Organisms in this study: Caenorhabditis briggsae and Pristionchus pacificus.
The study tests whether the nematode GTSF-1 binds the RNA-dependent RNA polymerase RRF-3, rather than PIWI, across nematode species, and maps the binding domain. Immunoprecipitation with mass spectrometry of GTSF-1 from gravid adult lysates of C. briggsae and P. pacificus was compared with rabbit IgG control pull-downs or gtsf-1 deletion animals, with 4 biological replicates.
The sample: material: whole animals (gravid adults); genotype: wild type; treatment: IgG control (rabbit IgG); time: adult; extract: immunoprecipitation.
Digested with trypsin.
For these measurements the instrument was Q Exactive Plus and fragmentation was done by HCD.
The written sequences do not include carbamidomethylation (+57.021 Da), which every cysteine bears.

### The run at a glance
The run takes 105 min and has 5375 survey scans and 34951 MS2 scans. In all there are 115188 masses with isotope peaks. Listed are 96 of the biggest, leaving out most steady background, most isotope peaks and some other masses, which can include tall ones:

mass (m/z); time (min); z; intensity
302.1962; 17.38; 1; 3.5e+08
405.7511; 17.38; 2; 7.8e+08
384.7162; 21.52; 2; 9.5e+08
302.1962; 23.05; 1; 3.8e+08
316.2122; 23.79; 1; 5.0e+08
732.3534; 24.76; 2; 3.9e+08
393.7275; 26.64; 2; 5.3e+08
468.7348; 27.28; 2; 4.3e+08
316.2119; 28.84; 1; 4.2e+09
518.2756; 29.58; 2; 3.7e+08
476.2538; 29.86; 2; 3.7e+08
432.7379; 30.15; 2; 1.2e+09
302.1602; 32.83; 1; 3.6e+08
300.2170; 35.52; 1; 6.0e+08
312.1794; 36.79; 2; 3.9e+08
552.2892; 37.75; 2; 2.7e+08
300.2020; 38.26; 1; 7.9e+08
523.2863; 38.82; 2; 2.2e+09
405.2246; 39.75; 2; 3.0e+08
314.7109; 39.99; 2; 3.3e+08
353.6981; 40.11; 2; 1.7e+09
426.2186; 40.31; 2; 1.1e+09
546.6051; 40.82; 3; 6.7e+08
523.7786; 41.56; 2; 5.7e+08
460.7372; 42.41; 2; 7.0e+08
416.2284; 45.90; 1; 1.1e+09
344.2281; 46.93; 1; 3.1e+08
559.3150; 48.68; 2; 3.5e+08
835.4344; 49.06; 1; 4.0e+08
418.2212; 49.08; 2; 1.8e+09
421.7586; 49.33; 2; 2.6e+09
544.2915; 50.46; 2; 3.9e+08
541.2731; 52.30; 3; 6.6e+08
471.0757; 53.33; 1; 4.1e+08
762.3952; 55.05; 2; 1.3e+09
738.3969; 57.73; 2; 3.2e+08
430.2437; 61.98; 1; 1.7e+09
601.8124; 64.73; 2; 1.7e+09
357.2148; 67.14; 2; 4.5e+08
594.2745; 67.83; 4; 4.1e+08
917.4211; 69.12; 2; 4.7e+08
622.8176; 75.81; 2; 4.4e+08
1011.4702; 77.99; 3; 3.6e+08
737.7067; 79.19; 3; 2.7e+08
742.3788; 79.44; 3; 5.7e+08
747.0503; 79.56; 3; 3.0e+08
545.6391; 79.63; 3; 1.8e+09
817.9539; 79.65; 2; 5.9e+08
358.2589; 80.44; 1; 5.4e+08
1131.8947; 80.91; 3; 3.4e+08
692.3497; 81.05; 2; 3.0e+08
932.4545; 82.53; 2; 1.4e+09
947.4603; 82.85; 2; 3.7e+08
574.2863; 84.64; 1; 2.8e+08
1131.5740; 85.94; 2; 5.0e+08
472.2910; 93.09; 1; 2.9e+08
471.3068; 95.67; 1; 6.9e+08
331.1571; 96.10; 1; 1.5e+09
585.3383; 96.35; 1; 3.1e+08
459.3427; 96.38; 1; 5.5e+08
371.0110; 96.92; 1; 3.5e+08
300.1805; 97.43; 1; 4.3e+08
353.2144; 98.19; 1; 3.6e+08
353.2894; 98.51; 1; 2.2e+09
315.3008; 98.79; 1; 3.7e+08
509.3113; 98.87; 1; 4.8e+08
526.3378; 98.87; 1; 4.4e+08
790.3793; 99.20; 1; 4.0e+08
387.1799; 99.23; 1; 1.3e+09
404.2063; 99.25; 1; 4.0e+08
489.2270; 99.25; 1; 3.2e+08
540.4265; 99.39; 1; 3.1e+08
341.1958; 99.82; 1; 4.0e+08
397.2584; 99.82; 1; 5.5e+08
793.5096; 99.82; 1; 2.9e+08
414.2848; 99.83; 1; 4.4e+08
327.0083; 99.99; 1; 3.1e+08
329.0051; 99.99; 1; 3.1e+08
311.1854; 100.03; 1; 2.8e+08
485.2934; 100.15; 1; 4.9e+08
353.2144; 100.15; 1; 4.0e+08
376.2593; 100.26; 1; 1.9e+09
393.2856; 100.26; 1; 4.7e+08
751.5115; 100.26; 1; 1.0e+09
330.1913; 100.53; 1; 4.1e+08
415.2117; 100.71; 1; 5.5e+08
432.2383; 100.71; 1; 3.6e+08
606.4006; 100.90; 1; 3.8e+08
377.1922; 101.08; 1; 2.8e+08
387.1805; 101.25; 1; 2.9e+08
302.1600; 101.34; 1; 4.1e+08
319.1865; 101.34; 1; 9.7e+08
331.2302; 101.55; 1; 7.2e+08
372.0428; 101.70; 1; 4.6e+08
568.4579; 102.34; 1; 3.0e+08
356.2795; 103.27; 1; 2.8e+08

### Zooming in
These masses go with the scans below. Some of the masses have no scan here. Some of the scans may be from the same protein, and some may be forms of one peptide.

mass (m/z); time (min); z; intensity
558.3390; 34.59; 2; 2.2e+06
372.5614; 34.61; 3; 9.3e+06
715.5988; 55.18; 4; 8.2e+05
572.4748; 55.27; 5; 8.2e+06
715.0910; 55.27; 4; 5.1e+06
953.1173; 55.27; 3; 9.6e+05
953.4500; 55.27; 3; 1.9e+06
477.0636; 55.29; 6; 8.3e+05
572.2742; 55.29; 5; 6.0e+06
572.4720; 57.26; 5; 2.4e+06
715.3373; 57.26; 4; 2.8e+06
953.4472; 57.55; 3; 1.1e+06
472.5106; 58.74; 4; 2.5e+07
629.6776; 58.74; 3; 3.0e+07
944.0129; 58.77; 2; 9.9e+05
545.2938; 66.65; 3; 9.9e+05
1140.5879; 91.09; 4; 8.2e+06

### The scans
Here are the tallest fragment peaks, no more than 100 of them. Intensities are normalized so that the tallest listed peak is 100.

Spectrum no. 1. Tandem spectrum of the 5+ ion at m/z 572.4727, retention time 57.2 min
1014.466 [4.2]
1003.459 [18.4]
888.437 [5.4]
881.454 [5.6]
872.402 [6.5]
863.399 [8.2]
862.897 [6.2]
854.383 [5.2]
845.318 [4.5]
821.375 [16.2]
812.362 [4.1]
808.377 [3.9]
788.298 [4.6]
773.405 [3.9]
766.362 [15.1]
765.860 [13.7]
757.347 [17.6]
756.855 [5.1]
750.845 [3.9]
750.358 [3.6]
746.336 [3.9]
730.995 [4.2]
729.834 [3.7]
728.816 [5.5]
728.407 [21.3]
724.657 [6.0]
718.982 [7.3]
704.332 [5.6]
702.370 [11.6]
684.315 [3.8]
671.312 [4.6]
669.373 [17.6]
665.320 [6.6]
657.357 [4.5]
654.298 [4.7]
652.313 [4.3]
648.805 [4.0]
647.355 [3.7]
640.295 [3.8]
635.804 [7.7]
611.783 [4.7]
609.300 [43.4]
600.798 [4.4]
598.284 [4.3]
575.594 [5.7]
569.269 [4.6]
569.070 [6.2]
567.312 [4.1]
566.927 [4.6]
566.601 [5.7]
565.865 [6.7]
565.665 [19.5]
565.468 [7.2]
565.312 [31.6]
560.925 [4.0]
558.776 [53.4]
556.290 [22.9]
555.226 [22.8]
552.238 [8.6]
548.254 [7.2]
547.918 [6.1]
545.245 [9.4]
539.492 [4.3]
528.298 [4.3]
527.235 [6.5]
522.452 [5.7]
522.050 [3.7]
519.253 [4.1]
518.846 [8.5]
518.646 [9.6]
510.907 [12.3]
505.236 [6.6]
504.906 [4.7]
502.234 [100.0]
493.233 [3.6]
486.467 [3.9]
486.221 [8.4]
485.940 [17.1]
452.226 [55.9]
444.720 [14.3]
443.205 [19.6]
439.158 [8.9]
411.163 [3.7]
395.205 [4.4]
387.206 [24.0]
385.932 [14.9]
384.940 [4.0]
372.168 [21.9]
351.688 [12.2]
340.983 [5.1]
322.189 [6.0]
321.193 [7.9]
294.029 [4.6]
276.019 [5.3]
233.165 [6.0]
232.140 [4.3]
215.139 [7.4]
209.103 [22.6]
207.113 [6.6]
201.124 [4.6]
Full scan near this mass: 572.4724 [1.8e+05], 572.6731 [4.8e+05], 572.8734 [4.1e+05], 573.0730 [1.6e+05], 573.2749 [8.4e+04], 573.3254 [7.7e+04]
Top hit: YAHAILPDHHDAN(+0.98)GQTIDDAHIGYGR
Match confidence: 0.85
Next best: YAHAILPDHHDANGQ(+0.98)TIDDAHIGYGR (0.05)
Same sequence; the site is what is uncertain.
Protein: Uncharacterized protein (WBGene00113968, A0A2A6BKQ8, Pristionchus pacificus)
Marked peaks for the leading candidate:
- a2, 207.113
- internal-AH, 209.103
- internal-TI, 215.139
- y2, 232.140
- internal-HAI, 322.189
- y6²⁺, 351.688
- b3, 372.168
- y7²⁺, 387.206
- y3, 395.205
- internal-HDAN(+0.98), 439.158
- b4, 443.205
- y8²⁺, 444.720
- y4, 452.226
- b13³⁺, 486.221
- y9-H2O²⁺, 493.233
- y9²⁺, 502.234
- b14³⁺, 505.236
- b15³⁺, 547.918
- b15³⁺ 13C, 548.254
- b5, 556.290
- y10²⁺, 558.776
- y5, 565.312
- precursor-NH3⁵⁺, 569.070
- precursor-NH3⁵⁺ 13C, 569.269
- y11²⁺, 609.300
- b11²⁺, 635.804
- b6, 669.373
- y6, 702.370
- y14-NH3²⁺, 750.845
- b14²⁺, 757.347
- y7, 773.405
- b15-H2O²⁺, 812.362
- b15²⁺, 821.375
- b16-H2O²⁺, 862.897
- b16-H2O²⁺ 13C, 863.399
- b8, 881.454
- y8, 888.437
- y9, 1003.459

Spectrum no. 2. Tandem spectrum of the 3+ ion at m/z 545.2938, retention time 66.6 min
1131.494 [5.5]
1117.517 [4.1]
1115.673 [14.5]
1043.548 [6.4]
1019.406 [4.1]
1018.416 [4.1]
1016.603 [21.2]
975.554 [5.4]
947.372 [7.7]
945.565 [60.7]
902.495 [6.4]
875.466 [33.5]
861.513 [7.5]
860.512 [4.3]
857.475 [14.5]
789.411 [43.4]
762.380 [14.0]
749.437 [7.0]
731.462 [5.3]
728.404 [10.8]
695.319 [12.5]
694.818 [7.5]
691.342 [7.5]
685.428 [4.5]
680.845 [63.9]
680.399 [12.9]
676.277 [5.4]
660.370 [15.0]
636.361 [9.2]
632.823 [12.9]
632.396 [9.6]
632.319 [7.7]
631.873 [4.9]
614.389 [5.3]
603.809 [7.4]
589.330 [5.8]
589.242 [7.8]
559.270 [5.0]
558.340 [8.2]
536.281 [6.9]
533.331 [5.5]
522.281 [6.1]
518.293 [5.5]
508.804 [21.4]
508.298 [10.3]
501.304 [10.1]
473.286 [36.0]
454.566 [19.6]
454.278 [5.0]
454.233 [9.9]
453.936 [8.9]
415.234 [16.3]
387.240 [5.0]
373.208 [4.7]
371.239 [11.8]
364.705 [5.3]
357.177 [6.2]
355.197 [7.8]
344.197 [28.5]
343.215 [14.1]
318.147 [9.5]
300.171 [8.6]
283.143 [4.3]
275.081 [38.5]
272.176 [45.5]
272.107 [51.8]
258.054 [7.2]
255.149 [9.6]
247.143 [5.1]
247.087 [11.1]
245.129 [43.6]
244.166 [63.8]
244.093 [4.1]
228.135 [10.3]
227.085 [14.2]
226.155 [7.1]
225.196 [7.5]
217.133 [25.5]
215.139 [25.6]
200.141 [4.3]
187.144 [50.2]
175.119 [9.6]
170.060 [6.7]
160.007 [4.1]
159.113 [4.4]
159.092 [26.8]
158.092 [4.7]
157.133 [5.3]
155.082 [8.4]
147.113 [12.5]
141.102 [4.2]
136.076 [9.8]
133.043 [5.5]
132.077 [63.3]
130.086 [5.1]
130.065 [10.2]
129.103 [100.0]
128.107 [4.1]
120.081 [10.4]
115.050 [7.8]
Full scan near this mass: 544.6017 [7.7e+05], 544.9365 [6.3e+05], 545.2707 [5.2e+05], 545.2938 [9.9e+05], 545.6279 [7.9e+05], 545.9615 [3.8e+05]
Top hit: NCPFVAPVIQHPVR
Match confidence: 0.99
Next best: nothing close
Protein: Uncharacterized protein (WBGene00113968, A0A2A6BKQ8, Pristionchus pacificus)
Marked peaks:
- immonium F, 120.081
- immonium C(cam), 133.043
- y1-NH3, 158.092
- y1, 175.119
- a2, 247.087
- b2-NH3, 258.054
- b2, 275.081
- internal-PFV, 344.197
- y3, 371.239
- internal-PFVA, 415.234
- y12³⁺, 453.936
- y8²⁺, 473.286
- y4, 508.298
- y9²⁺, 508.804
- y10²⁺, 558.340
- y11²⁺, 631.873
- b11²⁺, 632.319
- y5, 636.361
- y12²⁺, 680.399
- b12²⁺, 680.845
- y6, 749.437
- y8, 945.565
- y9, 1016.603
- y10, 1115.673

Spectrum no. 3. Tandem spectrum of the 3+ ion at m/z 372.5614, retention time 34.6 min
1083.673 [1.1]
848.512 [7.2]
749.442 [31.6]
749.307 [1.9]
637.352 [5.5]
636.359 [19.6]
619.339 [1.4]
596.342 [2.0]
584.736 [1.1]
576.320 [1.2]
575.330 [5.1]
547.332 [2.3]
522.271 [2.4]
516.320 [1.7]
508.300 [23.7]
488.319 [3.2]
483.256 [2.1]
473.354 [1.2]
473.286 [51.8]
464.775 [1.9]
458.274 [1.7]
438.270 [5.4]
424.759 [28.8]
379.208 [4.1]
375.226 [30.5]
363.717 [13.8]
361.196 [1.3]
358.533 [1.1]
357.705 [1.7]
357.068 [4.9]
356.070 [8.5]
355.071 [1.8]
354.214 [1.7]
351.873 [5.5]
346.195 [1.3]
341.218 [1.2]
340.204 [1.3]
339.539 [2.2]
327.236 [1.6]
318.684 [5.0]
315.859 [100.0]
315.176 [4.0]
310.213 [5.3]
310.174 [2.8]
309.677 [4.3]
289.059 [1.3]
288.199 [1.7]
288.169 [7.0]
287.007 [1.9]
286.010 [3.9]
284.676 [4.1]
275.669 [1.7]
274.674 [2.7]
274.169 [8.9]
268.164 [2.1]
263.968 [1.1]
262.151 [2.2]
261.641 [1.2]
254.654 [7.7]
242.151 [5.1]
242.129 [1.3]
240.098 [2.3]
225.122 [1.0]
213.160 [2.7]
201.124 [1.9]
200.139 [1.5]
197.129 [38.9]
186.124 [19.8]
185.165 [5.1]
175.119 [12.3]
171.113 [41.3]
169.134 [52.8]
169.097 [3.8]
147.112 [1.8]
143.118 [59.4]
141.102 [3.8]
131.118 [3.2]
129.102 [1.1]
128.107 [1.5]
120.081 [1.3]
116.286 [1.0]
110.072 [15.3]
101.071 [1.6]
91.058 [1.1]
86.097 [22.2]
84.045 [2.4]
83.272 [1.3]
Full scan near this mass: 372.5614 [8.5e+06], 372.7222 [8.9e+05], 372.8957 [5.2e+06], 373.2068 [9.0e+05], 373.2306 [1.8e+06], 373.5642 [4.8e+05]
Compared with scan 2, the neutral mass is about 518.20 Da lighter. Shared peaks include that scan's y1, y4, y5, y6 and y8²⁺.
Top hit: VAPVIQHPVR
Match confidence: 0.99
Next best: nothing close
Protein: Uncharacterized protein (WBGene00113968, A0A2A6BKQ8, Pristionchus pacificus)
Marked peaks:
- immonium Q-NH3, 84.045
- immonium L/I, 86.097
- immonium Q, 101.071
- immonium H, 110.072
- internal-AP-CO, 141.102
- a2, 143.118
- internal-AP, 169.097
- internal-PV-CO, 169.134
- b2, 171.113
- y1, 175.119
- internal-VI-CO, 185.165
- y3²⁺, 186.124
- internal-PV, 197.129
- internal-VI, 213.160
- internal-IQ, 242.151
- y4²⁺, 254.654
- b3, 268.164
- internal-PVI, 310.213
- y8³⁺, 315.859
- y5²⁺, 318.684
- y9³⁺, 339.539
- internal-VIQ, 341.218
- y3-NH3, 354.214
- y6²⁺, 375.226
- internal-IQH, 379.208
- y7²⁺, 424.759
- internal-PVIQ, 438.270
- y8-NH3²⁺, 464.775
- y8²⁺, 473.286
- y4, 508.300
- internal-PVIQH, 575.330
- y5, 636.359
- y6, 749.442
- y7, 848.512

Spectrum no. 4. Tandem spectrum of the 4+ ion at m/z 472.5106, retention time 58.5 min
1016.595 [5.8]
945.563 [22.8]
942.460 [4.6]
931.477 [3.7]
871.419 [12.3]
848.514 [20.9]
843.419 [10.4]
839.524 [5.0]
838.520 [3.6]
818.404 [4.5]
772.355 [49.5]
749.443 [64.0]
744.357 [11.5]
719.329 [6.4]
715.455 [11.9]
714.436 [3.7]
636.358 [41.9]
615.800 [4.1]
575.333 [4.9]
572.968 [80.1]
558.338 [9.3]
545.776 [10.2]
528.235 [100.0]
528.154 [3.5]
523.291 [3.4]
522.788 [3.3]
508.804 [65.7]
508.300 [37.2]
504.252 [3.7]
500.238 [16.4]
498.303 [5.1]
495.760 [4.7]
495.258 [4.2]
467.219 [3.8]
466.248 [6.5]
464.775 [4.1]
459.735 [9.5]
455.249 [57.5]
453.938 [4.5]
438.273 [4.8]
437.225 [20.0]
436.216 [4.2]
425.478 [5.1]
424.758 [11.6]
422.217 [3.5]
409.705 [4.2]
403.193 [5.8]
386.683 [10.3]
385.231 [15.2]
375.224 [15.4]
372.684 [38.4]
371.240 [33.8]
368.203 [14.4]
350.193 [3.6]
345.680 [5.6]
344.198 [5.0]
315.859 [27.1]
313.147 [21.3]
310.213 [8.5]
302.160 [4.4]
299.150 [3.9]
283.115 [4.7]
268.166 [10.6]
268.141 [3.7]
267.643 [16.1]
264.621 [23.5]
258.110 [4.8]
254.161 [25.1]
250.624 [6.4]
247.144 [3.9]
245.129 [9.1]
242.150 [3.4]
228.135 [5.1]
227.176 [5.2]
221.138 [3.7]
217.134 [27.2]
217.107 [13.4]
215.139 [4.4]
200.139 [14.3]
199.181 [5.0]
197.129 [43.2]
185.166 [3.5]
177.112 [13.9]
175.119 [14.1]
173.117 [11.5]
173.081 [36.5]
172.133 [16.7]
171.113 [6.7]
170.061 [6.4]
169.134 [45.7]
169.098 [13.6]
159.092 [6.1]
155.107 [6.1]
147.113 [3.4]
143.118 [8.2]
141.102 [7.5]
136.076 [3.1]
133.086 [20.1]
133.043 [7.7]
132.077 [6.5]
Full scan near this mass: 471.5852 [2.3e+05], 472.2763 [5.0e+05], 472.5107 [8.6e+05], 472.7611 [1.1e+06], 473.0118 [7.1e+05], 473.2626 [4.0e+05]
Relative to scan 2, this peptide measures about 253.15 Da heavier. The peaks in common include that scan's y4, y5, y6, y8, y9, y9²⁺, y10²⁺ and y12³⁺. Moved by the same mass: scan 2's b2 to 528.235 (b4 here).
Top hit: RPNCPFVAPVIQHPVR
Match confidence: 0.99
Next best: nothing close
Protein: Uncharacterized protein (WBGene00113968, A0A2A6BKQ8, Pristionchus pacificus)
Marked peaks:
- immonium C(cam), 133.043
- internal-AP-CO, 141.102
- internal-VA-CO, 143.118
- internal-AP, 169.098
- internal-PV-CO, 169.134
- internal-VA, 171.113
- y1, 175.119
- internal-PV, 197.129
- internal-PF-CO, 217.134
- internal-IQ, 242.150
- internal-PF, 245.129
- internal-FV, 247.144
- b2, 254.161
- b4²⁺, 264.621
- internal-VAP, 268.166
- internal-PVI, 310.213
- b5²⁺, 313.147
- y8³⁺, 315.859
- internal-PFV, 344.198
- b3-H2O, 350.193
- b3, 368.203
- y3, 371.240
- y6²⁺, 375.224
- b6²⁺, 386.683
- y7²⁺, 424.758
- b7²⁺, 436.216
- internal-PVIQ, 438.273
- y12³⁺, 453.938
- y8-NH3²⁺, 464.775
- a4, 500.238
- y4, 508.300
- y9²⁺, 508.804
- b4, 528.235
- y10²⁺, 558.338
- internal-PVIQH, 575.333
- y5, 636.358
- a6, 744.357
- y6, 749.443
- b6, 772.355
- y7, 848.514
- b7, 871.419
- b8, 942.460
- y8, 945.563
- y9, 1016.595

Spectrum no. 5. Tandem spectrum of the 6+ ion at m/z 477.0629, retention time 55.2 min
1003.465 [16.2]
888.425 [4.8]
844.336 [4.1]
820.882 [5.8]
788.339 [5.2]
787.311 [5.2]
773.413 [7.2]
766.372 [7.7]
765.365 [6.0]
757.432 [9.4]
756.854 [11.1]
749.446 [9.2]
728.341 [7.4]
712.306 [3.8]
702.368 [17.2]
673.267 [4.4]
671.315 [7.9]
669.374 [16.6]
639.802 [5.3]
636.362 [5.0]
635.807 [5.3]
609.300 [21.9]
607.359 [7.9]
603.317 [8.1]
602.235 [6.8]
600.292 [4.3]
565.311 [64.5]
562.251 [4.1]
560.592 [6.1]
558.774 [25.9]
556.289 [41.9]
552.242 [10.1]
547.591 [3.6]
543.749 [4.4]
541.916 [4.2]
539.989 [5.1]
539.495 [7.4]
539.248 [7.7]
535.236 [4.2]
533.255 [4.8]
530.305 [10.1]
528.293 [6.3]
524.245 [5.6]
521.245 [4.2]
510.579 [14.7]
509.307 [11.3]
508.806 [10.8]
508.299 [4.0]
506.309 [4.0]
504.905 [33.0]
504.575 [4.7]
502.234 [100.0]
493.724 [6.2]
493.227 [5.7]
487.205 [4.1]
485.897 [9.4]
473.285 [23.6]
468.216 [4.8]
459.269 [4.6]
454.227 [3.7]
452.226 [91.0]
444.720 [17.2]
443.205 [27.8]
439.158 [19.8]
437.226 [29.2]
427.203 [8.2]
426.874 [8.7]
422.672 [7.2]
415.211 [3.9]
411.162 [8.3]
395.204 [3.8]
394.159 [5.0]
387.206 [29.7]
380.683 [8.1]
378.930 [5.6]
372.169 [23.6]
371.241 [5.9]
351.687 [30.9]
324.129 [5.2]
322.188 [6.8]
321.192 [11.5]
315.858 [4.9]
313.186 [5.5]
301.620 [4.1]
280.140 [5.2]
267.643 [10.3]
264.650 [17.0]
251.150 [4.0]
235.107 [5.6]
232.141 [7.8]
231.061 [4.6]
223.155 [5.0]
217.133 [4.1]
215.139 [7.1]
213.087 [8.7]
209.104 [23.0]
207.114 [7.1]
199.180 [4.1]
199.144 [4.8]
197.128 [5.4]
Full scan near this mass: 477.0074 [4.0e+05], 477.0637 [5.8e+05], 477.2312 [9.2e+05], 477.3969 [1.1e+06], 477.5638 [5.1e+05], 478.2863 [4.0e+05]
Compared with scan 1, this peptide measures about 0.99 Da lighter. Recurring here: that scan's y7, y7²⁺, y8, y8²⁺, y9, y9²⁺, y10²⁺ and y11²⁺. Shifted by that mass, divided by the ion's charge: that scan's b13³⁺ to 485.897, b14²⁺ to 756.854, b14³⁺ to 504.905, b15²⁺ to 820.882, b15³⁺ to 547.591.
Top hit: YAHAILPDHHDANGQTIDDAHIGYGR
Match confidence: 0.99
Next best: nothing close
Protein: Uncharacterized protein (WBGene00113968, A0A2A6BKQ8, Pristionchus pacificus)
Marked peaks:
- internal-TI-H2O, 197.128
- a2, 207.114
- internal-AH, 209.104
- internal-PD, 213.087
- internal-TI, 215.139
- internal-HI-CO, 223.155
- internal-DD, 231.061
- y2, 232.141
- b2, 235.107
- internal-HI, 251.150
- internal-AHA, 280.140
- internal-HAI, 322.188
- internal-HDA, 324.129
- y6²⁺, 351.687
- b3, 372.169
- y7²⁺, 387.206
- y3, 395.204
- a4, 415.211
- internal-DDAH, 439.158
- b4, 443.205
- y8²⁺, 444.720
- y4, 452.226
- b13³⁺, 485.897
- internal-PDHH, 487.205
- y9-H2O²⁺, 493.227
- y9-NH3²⁺, 493.724
- y9²⁺, 502.234
- b14³⁺, 504.905
- a5, 528.293
- b15³⁺, 547.591
- b5, 556.289
- y10²⁺, 558.774
- y5, 565.311
- y11-H2O²⁺, 600.292
- internal-PDHHD, 602.235
- y11²⁺, 609.300
- b11²⁺, 635.807
- b6, 669.374
- b12²⁺, 671.315
- internal-PDHHDA, 673.267
- y6, 702.368
- b13²⁺, 728.341
- b14²⁺, 756.854
- y7, 773.413
- b15²⁺, 820.882
- y8, 888.425
- y9, 1003.465

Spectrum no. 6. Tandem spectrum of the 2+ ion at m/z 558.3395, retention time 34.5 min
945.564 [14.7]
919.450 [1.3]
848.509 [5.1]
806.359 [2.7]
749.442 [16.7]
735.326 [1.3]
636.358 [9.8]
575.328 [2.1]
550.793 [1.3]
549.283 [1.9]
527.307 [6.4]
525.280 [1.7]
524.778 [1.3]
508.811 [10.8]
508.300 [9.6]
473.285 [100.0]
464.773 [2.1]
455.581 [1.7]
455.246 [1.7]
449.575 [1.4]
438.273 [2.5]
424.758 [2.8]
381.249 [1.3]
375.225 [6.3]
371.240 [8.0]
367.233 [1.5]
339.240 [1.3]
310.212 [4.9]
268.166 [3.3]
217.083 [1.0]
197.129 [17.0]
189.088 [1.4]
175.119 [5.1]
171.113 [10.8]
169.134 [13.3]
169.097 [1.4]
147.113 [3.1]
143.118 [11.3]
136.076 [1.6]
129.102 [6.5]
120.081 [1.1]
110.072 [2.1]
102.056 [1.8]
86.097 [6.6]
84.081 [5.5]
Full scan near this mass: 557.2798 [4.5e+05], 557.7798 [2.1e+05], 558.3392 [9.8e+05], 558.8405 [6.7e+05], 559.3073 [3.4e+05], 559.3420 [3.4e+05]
The same neutral mass as scan 3, in a different charge state and at about the same time. The peaks in common include scan 3's y1, y4, y5, y6, y6²⁺, y7, y7²⁺ and y8²⁺.
Top hit: VAPVIQHPVR
Match confidence: 0.99
Next best: nothing close
Protein: Uncharacterized protein (WBGene00113968, A0A2A6BKQ8, Pristionchus pacificus)
Marked peaks:
- immonium L/I, 86.097
- immonium H, 110.072
- a2, 143.118
- internal-AP, 169.097
- internal-PV-CO, 169.134
- b2, 171.113
- y1, 175.119
- internal-PV, 197.129
- b3, 268.166
- internal-PVI, 310.212
- a4, 339.240
- b4, 367.233
- y3, 371.240
- y6²⁺, 375.225
- internal-APVI, 381.249
- y7²⁺, 424.758
- internal-PVIQ, 438.273
- y8-NH3²⁺, 464.773
- y8²⁺, 473.285
- y4, 508.300
- internal-PVIQH, 575.328
- y5, 636.358
- y6, 749.442
- y7, 848.509
- y8, 945.564

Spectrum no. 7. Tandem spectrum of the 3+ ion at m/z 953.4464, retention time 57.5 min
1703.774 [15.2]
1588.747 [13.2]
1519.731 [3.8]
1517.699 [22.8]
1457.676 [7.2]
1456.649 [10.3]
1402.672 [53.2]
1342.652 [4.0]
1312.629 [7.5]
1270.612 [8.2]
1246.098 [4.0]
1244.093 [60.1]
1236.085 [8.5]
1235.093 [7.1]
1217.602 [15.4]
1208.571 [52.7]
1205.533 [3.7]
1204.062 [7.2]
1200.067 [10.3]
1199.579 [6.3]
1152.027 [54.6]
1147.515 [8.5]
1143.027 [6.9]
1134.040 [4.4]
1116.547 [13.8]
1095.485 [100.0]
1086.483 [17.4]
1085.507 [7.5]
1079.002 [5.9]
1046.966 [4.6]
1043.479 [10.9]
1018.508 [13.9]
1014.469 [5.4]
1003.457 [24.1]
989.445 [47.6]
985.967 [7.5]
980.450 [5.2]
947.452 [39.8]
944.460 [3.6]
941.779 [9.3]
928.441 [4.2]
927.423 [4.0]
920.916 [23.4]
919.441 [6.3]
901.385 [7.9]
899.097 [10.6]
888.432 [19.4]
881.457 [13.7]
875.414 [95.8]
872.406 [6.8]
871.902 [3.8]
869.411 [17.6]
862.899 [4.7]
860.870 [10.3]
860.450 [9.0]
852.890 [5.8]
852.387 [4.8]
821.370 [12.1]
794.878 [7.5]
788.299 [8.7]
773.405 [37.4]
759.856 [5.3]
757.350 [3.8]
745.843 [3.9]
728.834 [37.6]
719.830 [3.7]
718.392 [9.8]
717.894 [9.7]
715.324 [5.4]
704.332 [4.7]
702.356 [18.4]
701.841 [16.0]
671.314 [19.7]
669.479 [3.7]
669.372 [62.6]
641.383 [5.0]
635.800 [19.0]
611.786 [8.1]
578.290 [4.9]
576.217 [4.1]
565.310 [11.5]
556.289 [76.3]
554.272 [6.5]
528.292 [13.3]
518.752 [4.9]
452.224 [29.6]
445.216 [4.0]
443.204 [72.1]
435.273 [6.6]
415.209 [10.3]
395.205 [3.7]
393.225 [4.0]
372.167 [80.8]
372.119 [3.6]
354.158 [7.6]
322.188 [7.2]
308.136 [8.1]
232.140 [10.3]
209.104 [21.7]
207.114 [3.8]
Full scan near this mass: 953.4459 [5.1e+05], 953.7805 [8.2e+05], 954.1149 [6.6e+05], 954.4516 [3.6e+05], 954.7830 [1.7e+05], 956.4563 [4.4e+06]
Same neutral mass as scan 1, at another charge and at about the same time. The peaks in common include that scan's y2, y3, y4, y5, y6, y7, y8 and y9.
Top hit: YAHAILPDHHDAN(+0.98)GQTIDDAHIGYGR
Match confidence: 0.99
Next best: nothing close
Protein: Uncharacterized protein (WBGene00113968, A0A2A6BKQ8, Pristionchus pacificus)
Marked peaks:
- a2, 207.114
- internal-AH, 209.104
- y2, 232.140
- internal-HAI, 322.188
- b3-H2O, 354.158
- b3, 372.167
- internal-AHAI, 393.225
- y3, 395.205
- a4, 415.209
- internal-HAIL, 435.273
- b4, 443.204
- y4, 452.224
- a5, 528.292
- b5, 556.289
- y5, 565.310
- b10²⁺, 578.290
- b11²⁺, 635.800
- a6, 641.383
- b6, 669.372
- b12²⁺, 671.314
- y13²⁺, 701.841
- y6, 702.356
- b13-H2O²⁺, 719.830
- b13²⁺, 728.834
- b14²⁺, 757.350
- y7, 773.405
- y15²⁺, 794.878
- b15²⁺, 821.370
- y16²⁺, 852.387
- y16²⁺ 13C, 852.890
- b16-H2O²⁺, 862.899
- b16²⁺, 871.902
- b16²⁺ 13C, 872.406
- y24³⁺, 875.414
- b8, 881.457
- y8, 888.432
- y25³⁺, 899.097
- b17-H2O²⁺, 919.441
- y17²⁺, 920.916
- b17²⁺, 928.441
- precursor-H2O³⁺, 947.452
- y18-H2O²⁺, 980.450
- b18²⁺, 985.967
- y18²⁺, 989.445
- y9, 1003.457
- b9, 1018.508
- b19²⁺, 1043.479
- y19²⁺, 1046.966
- b20²⁺, 1079.002
- y20-H2O²⁺, 1086.483
- y20²⁺, 1095.485
- y10, 1116.547
- y21-H2O²⁺, 1143.027
- b21²⁺, 1147.515
- y21²⁺, 1152.027
- y11-H2O, 1199.579
- y22-NH3²⁺, 1200.067
- b22²⁺, 1204.062
- y22²⁺, 1208.571
- y11, 1217.602
- y23-H2O²⁺, 1235.093
- y23²⁺, 1244.093
- b11, 1270.612
- y24²⁺, 1312.629
- y13, 1402.672
- b13, 1456.649
- y14, 1517.699
- y15, 1588.747
- y16, 1703.774

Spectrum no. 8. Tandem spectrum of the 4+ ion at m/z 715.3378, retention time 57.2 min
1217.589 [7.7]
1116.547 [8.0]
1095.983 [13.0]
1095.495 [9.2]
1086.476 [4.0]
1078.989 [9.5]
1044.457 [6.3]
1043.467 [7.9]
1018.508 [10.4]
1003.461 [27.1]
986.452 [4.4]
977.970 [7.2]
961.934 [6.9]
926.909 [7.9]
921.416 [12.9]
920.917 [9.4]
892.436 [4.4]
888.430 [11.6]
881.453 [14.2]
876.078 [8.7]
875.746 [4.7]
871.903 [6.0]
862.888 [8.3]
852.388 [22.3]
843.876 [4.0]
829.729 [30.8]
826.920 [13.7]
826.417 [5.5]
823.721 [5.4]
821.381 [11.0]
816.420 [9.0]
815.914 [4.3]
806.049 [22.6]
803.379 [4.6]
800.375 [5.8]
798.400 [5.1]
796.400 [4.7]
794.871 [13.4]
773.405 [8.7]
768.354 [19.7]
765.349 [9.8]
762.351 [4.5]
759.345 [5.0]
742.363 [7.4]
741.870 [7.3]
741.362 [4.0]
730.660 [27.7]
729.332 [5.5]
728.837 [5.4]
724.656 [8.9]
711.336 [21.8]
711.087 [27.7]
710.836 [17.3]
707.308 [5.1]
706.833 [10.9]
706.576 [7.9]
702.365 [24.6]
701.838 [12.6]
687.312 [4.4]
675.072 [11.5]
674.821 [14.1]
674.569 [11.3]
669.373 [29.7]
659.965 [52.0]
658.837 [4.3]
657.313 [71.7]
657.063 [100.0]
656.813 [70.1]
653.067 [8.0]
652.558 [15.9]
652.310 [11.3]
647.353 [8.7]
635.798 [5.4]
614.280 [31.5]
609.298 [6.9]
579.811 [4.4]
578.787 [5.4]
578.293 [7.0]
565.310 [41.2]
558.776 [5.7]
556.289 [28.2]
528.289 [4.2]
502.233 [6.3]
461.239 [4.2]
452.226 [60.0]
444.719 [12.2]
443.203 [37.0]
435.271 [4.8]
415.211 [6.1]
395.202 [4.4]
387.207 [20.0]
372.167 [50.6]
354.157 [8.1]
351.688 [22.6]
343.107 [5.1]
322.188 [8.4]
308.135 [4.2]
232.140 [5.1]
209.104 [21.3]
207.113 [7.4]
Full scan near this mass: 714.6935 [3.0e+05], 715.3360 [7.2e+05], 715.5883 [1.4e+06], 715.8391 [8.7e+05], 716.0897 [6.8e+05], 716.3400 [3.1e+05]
The same neutral mass as scan 7, in a different charge state and at about the same time. Shared peaks include that scan's y9, y10, y11, y13²⁺, y15²⁺, y16²⁺, y17²⁺ and y20²⁺.
Top hit: YAHAILPDHHDAN(+0.98)GQTIDDAHIGYGR
Match confidence: 0.98
Next best: nothing close
Protein: Uncharacterized protein (WBGene00113968, A0A2A6BKQ8, Pristionchus pacificus)
Marked peaks:
- a2, 207.113
- internal-AH, 209.104
- y2, 232.140
- internal-HAI, 322.188
- y6²⁺, 351.688
- b3-H2O, 354.157
- b3, 372.167
- y7²⁺, 387.207
- y3, 395.202
- a4, 415.211
- internal-HAIL, 435.271
- b4, 443.203
- y8²⁺, 444.719
- y4, 452.226
- y9²⁺, 502.233
- b5, 556.289
- y10²⁺, 558.776
- y5, 565.310
- b10²⁺, 578.293
- y11²⁺, 609.298
- y17³⁺, 614.280
- b11²⁺, 635.798
- y24⁴⁺, 656.813
- y24⁴⁺ 13C, 657.063
- y24⁴⁺ 13C2, 657.313
- y18³⁺, 659.965
- b6, 669.373
- y25⁴⁺, 674.569
- y25⁴⁺ 13C, 674.821
- y25⁴⁺ 13C2, 675.072
- y13²⁺, 701.838
- y6, 702.365
- precursor-H2O⁴⁺, 710.836
- precursor-NH3⁴⁺, 711.087
- precursor-NH3⁴⁺ 13C, 711.336
- b13²⁺, 728.837
- b13²⁺ 13C, 729.332
- y20³⁺, 730.660
- y14²⁺, 759.345
- b21³⁺, 765.349
- y21³⁺, 768.354
- y7, 773.405
- y15²⁺, 794.871
- y22³⁺, 806.049
- b15²⁺, 821.381
- y23³⁺, 829.729
- y16-NH3²⁺, 843.876
- y16²⁺, 852.388
- b16-H2O²⁺, 862.888
- b16²⁺, 871.903
- b8, 881.453
- y8, 888.430
- y17²⁺, 920.917
- y17²⁺ 13C, 921.416
- y9, 1003.461
- b9, 1018.508
- b19²⁺, 1043.467
- b20²⁺, 1078.989
- y20-H2O²⁺, 1086.476
- y20²⁺, 1095.495
- y10, 1116.547
- y11, 1217.589

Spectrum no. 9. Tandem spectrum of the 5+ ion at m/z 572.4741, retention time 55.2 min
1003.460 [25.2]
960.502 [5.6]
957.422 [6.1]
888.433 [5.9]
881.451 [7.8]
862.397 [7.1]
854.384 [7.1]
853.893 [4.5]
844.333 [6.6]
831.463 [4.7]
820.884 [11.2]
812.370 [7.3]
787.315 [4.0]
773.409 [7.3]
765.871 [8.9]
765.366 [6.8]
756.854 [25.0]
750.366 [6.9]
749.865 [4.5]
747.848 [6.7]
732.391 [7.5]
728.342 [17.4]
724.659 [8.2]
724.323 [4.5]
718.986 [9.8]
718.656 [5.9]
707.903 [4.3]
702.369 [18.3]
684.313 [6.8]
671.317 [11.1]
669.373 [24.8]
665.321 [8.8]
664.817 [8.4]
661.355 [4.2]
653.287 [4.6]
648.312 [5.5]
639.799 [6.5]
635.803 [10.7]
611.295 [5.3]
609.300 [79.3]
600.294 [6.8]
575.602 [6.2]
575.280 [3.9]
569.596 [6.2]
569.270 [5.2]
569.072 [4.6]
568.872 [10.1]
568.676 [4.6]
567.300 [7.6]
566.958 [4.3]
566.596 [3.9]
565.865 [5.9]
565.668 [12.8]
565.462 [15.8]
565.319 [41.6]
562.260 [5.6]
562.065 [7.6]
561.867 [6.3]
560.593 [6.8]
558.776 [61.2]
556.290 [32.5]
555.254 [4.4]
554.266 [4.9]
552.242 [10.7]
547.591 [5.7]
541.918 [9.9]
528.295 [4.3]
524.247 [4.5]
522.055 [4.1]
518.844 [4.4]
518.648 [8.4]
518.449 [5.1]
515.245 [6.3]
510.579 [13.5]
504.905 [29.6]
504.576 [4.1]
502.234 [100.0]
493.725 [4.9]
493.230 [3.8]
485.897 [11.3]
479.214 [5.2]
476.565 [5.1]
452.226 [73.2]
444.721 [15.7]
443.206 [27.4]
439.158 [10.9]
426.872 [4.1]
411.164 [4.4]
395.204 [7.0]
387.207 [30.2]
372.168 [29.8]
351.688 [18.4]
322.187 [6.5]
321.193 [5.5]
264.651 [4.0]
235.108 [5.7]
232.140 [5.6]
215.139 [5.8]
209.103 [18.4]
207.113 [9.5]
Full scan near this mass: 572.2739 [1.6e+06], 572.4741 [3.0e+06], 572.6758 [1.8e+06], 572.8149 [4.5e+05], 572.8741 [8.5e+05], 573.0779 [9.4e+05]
Top hit: YAHAILPDHHDANGQTIDDAHIGYGR as its M+1 isotope
Match confidence: 0.99
Next best: nothing close
Protein: Uncharacterized protein (WBGene00113968, A0A2A6BKQ8, Pristionchus pacificus)
Marked peaks:
- a2, 207.113
- internal-AH, 209.103
- internal-TI, 215.139
- y2, 232.140
- b2, 235.108
- internal-HAI, 322.187
- y6²⁺, 351.688
- b3, 372.168
- y7²⁺, 387.207
- y3, 395.204
- internal-DDAH, 439.158
- b4, 443.206
- y8²⁺, 444.721
- y4, 452.226
- b13³⁺, 485.897
- y9-H2O²⁺, 493.230
- y9-NH3²⁺, 493.725
- y9²⁺, 502.234
- b14³⁺, 504.905
- a5, 528.295
- b15³⁺, 547.591
- b5, 556.290
- y10²⁺, 558.776
- precursor-H2O⁵⁺, 568.676
- precursor-NH3⁵⁺, 568.872
- precursor-NH3⁵⁺ 13C, 569.072
- precursor-NH3⁵⁺ 13C2, 569.270
- y11-H2O²⁺, 600.294
- y11²⁺, 609.300
- b11²⁺, 635.803
- y12-NH3²⁺, 664.817
- y12-NH3²⁺ 13C, 665.321
- b6, 669.373
- b12²⁺, 671.317
- y6, 702.369
- b13²⁺, 728.342
- b14-H2O²⁺, 747.848
- b14²⁺, 756.854
- y7, 773.409
- b15-NH3²⁺, 812.370
- b15²⁺, 820.884
- b16-H2O²⁺, 862.397
- b8, 881.451
- y8, 888.433
- y9, 1003.460

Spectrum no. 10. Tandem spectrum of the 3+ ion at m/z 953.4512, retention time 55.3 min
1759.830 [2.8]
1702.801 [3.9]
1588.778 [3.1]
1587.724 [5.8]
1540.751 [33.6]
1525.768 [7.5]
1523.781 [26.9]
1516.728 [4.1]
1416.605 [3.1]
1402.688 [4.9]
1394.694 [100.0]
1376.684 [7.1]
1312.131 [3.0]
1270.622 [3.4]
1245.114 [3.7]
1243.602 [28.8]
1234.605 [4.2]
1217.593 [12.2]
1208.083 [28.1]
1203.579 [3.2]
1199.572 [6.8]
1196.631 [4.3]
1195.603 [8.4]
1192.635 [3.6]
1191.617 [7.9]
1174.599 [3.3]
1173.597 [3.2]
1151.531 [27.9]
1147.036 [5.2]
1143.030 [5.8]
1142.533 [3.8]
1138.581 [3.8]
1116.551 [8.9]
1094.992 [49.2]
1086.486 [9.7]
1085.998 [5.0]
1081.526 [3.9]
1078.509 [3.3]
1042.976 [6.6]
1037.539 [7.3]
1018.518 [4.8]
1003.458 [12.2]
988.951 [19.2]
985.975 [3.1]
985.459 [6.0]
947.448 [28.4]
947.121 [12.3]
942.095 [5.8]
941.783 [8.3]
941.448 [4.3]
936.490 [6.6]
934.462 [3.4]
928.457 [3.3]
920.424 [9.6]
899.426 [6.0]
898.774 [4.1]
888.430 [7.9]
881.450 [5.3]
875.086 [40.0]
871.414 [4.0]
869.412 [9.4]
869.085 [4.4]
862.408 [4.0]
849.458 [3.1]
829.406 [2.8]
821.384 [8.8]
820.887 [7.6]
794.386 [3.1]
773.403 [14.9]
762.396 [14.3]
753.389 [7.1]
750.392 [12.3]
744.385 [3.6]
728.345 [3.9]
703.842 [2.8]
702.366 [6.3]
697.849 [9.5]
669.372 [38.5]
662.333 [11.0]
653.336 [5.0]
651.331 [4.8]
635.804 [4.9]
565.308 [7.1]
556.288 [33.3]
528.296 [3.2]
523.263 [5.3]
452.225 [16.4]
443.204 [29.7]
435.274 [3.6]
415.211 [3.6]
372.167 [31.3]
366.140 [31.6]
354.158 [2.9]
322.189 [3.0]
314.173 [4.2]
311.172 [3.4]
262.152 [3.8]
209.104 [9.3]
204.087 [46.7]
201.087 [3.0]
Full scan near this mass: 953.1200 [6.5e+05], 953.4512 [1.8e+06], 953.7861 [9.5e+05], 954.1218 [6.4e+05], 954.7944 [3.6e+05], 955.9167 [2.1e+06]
Top hit: YAHAILPDHHDANGQTIDDAHIGYGR as its M+1 isotope
Match confidence: 0.99
Next best: nothing close
Protein: Uncharacterized protein (WBGene00113968, A0A2A6BKQ8, Pristionchus pacificus)
Marked peaks:
- internal-AH, 209.104
- internal-HAI, 322.189
- b3-H2O, 354.158
- b3, 372.167
- a4, 415.211
- internal-HAIL, 435.274
- b4, 443.204
- y4, 452.225
- a5, 528.296
- b5, 556.288
- y5, 565.308
- b11²⁺, 635.804
- b6, 669.372
- y6, 702.366
- b13²⁺, 728.345
- y7, 773.403
- y15²⁺, 794.386
- b15²⁺, 820.887
- b15²⁺ 13C, 821.384
- b16-H2O²⁺, 862.408
- b16²⁺, 871.414
- y24³⁺, 875.086
- b8, 881.450
- y8, 888.430
- y17²⁺, 920.424
- precursor-H2O³⁺, 947.121
- precursor-NH3³⁺, 947.448
- b18²⁺, 985.459
- y18²⁺, 988.951
- y9, 1003.458
- b9, 1018.518
- b19²⁺, 1042.976
- b20²⁺, 1078.509
- y20-H2O²⁺, 1085.998
- y20-NH3²⁺, 1086.486
- y20²⁺, 1094.992
- y10, 1116.551
- y21-H2O²⁺, 1142.533
- y21-NH3²⁺, 1143.030
- b21²⁺, 1147.036
- y21²⁺, 1151.531
- y11-H2O, 1199.572
- b22²⁺, 1203.579
- y22²⁺, 1208.083
- y11, 1217.593
- y23-H2O²⁺, 1234.605
- y23²⁺, 1243.602
- y24²⁺, 1312.131
- y13, 1402.688
- y14, 1516.728
- y15, 1587.724
- y16, 1702.801

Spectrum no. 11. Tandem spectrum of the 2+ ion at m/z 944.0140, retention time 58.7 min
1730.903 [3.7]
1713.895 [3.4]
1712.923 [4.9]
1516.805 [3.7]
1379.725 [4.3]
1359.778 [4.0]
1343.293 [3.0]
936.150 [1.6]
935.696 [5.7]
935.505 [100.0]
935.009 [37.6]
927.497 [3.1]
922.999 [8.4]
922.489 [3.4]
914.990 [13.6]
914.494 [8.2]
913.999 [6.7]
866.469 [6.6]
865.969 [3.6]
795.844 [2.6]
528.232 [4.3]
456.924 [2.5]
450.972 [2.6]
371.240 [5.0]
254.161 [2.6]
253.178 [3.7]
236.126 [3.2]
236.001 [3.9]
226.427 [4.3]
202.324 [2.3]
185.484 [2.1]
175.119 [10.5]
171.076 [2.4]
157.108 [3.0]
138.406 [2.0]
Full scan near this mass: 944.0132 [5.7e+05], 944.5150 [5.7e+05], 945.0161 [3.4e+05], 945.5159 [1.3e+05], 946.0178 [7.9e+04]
Same neutral mass as scan 4, at another charge and at about the same time. Shared peaks include scan 4's b2, b4, y1 and y3.
Top hit: RPNCPFVAPVIQHPVR
Match confidence: 0.90
Next best: nothing close
Protein: Uncharacterized protein (WBGene00113968, A0A2A6BKQ8, Pristionchus pacificus)
Marked peaks:
- y1-H2O, 157.108
- y1, 175.119
- b2, 254.161
- y3, 371.240
- b4, 528.232
- y15²⁺, 865.969
- y15²⁺ 13C, 866.469
- precursor-H2O²⁺, 935.009
- precursor-NH3²⁺, 935.505
- y12, 1359.778
- b12, 1379.725
- b13, 1516.805
- b15, 1712.923
- y15-NH3, 1713.895
- y15, 1730.903

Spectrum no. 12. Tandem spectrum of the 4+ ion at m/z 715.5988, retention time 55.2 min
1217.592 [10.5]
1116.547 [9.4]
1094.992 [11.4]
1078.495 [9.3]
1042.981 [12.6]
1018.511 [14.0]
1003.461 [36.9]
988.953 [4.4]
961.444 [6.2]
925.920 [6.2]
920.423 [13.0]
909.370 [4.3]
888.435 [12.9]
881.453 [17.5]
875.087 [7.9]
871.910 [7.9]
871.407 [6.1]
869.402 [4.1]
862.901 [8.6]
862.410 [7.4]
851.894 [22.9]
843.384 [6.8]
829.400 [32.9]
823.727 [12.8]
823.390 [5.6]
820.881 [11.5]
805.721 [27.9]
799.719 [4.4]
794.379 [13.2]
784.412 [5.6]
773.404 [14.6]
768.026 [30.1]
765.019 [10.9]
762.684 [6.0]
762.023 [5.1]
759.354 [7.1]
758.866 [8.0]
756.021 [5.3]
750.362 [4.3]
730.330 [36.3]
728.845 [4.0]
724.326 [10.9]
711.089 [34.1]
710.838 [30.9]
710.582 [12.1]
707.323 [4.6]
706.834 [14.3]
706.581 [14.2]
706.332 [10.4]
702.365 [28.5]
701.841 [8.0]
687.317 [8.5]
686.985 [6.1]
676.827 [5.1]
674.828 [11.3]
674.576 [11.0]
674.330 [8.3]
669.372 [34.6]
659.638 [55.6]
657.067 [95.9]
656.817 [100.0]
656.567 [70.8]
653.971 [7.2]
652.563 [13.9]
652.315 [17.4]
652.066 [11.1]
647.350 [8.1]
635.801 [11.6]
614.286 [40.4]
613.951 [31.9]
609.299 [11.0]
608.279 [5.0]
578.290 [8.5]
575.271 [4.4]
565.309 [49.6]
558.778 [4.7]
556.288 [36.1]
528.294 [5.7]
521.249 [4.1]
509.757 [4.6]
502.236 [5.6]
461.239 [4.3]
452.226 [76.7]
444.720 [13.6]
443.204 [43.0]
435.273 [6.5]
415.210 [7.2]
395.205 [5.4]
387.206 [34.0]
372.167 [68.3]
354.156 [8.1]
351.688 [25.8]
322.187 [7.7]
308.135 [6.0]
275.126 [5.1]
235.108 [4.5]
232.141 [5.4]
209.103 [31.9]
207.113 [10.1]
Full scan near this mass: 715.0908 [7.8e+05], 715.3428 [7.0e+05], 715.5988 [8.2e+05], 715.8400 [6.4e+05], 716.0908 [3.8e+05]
Top hit: YAHAILPDHHDANGQTIDDAHIGYGR as its M+2 isotope
Match confidence: 0.90
Next best: nothing close
Protein: Uncharacterized protein (WBGene00113968, A0A2A6BKQ8, Pristionchus pacificus)
Marked peaks:
- a2, 207.113
- internal-AH, 209.103
- y2, 232.141
- b2, 235.108
- internal-HH, 275.126
- internal-HAI, 322.187
- y6²⁺, 351.688
- b3-H2O, 354.156
- b3, 372.167
- y7²⁺, 387.206
- y3, 395.205
- a4, 415.210
- internal-HAIL, 435.273
- b4, 443.204
- y8²⁺, 444.720
- y4, 452.226
- y9²⁺, 502.236
- b9²⁺, 509.757
- a5, 528.294
- b5, 556.288
- y10²⁺, 558.778
- y5, 565.309
- b10²⁺, 578.290
- y11²⁺, 609.299
- y17³⁺, 613.951
- y17³⁺ 13C, 614.286
- b11²⁺, 635.801
- y24⁴⁺, 656.567
- y24⁴⁺ 13C, 656.817
- y24⁴⁺ 13C2, 657.067
- y18³⁺, 659.638
- b6, 669.372
- y25⁴⁺, 674.330
- y25⁴⁺ 13C, 674.576
- y25⁴⁺ 13C2, 674.828
- y13²⁺, 701.841
- y6, 702.365
- precursor-H2O⁴⁺, 710.582
- precursor-NH3⁴⁺, 710.838
- precursor-NH3⁴⁺ 13C, 711.089
- y20³⁺, 730.330
- y14²⁺, 758.866
- b21³⁺, 765.019
- y21³⁺, 768.026
- y7, 773.404
- y15²⁺, 794.379
- y22³⁺, 805.721
- b15²⁺, 820.881
- y23³⁺, 829.400
- y16-NH3²⁺, 843.384
- y16²⁺, 851.894
- b16-H2O²⁺, 862.410
- b16-NH3²⁺, 862.901
- b16²⁺, 871.407
- b16²⁺ 13C, 871.910
- y24³⁺, 875.087
- b8, 881.453
- y8, 888.435
- y17²⁺, 920.423
- y18²⁺, 988.953
- y9, 1003.461
- b9, 1018.511
- b19²⁺, 1042.981
- b20²⁺, 1078.495
- y20²⁺, 1094.992
- y10, 1116.547
- y11, 1217.592

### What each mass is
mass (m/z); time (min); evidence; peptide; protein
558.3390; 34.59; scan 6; VAPVIQHPVR; Uncharacterized protein (A0A2A6BKQ8)
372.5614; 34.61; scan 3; VAPVIQHPVR; Uncharacterized protein (A0A2A6BKQ8)
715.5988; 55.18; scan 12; YAHAILPDHHDANGQTIDDAHIGYGR as its M+2 isotope; Uncharacterized protein (A0A2A6BKQ8)
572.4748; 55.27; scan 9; YAHAILPDHHDANGQTIDDAHIGYGR as its M+1 isotope; Uncharacterized protein (A0A2A6BKQ8)
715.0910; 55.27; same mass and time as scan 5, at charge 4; YAHAILPDHHDANGQTIDDAHIGYGR; Uncharacterized protein (A0A2A6BKQ8)
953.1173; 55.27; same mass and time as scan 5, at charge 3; YAHAILPDHHDANGQTIDDAHIGYGR; Uncharacterized protein (A0A2A6BKQ8)
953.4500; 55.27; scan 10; YAHAILPDHHDANGQTIDDAHIGYGR as its M+1 isotope; Uncharacterized protein (A0A2A6BKQ8)
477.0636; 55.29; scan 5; YAHAILPDHHDANGQTIDDAHIGYGR; Uncharacterized protein (A0A2A6BKQ8)
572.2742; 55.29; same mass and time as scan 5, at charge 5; YAHAILPDHHDANGQTIDDAHIGYGR; Uncharacterized protein (A0A2A6BKQ8)
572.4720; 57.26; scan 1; YAHAILPDHHDAN(+0.98)GQTIDDAHIGYGR (site uncertain); Uncharacterized protein (A0A2A6BKQ8)
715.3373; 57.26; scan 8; YAHAILPDHHDAN(+0.98)GQTIDDAHIGYGR; Uncharacterized protein (A0A2A6BKQ8)
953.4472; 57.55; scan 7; YAHAILPDHHDAN(+0.98)GQTIDDAHIGYGR; Uncharacterized protein (A0A2A6BKQ8)
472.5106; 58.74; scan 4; RPNCPFVAPVIQHPVR; Uncharacterized protein (A0A2A6BKQ8)
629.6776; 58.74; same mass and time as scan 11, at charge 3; RPNCPFVAPVIQHPVR; Uncharacterized protein (A0A2A6BKQ8)
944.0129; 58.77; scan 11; RPNCPFVAPVIQHPVR; Uncharacterized protein (A0A2A6BKQ8)
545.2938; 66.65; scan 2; NCPFVAPVIQHPVR; Uncharacterized protein (A0A2A6BKQ8)
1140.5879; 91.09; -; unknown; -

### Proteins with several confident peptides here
- Scans 1, 2, 3, 4, 5, 6, 7, 8, 9, 10, 11 and 12: 4 peptides of Uncharacterized protein (WBGene00113968, A0A2A6BKQ8, Pristionchus pacificus). These scans cover residues 281-296 and 302-327 of its 344 residues.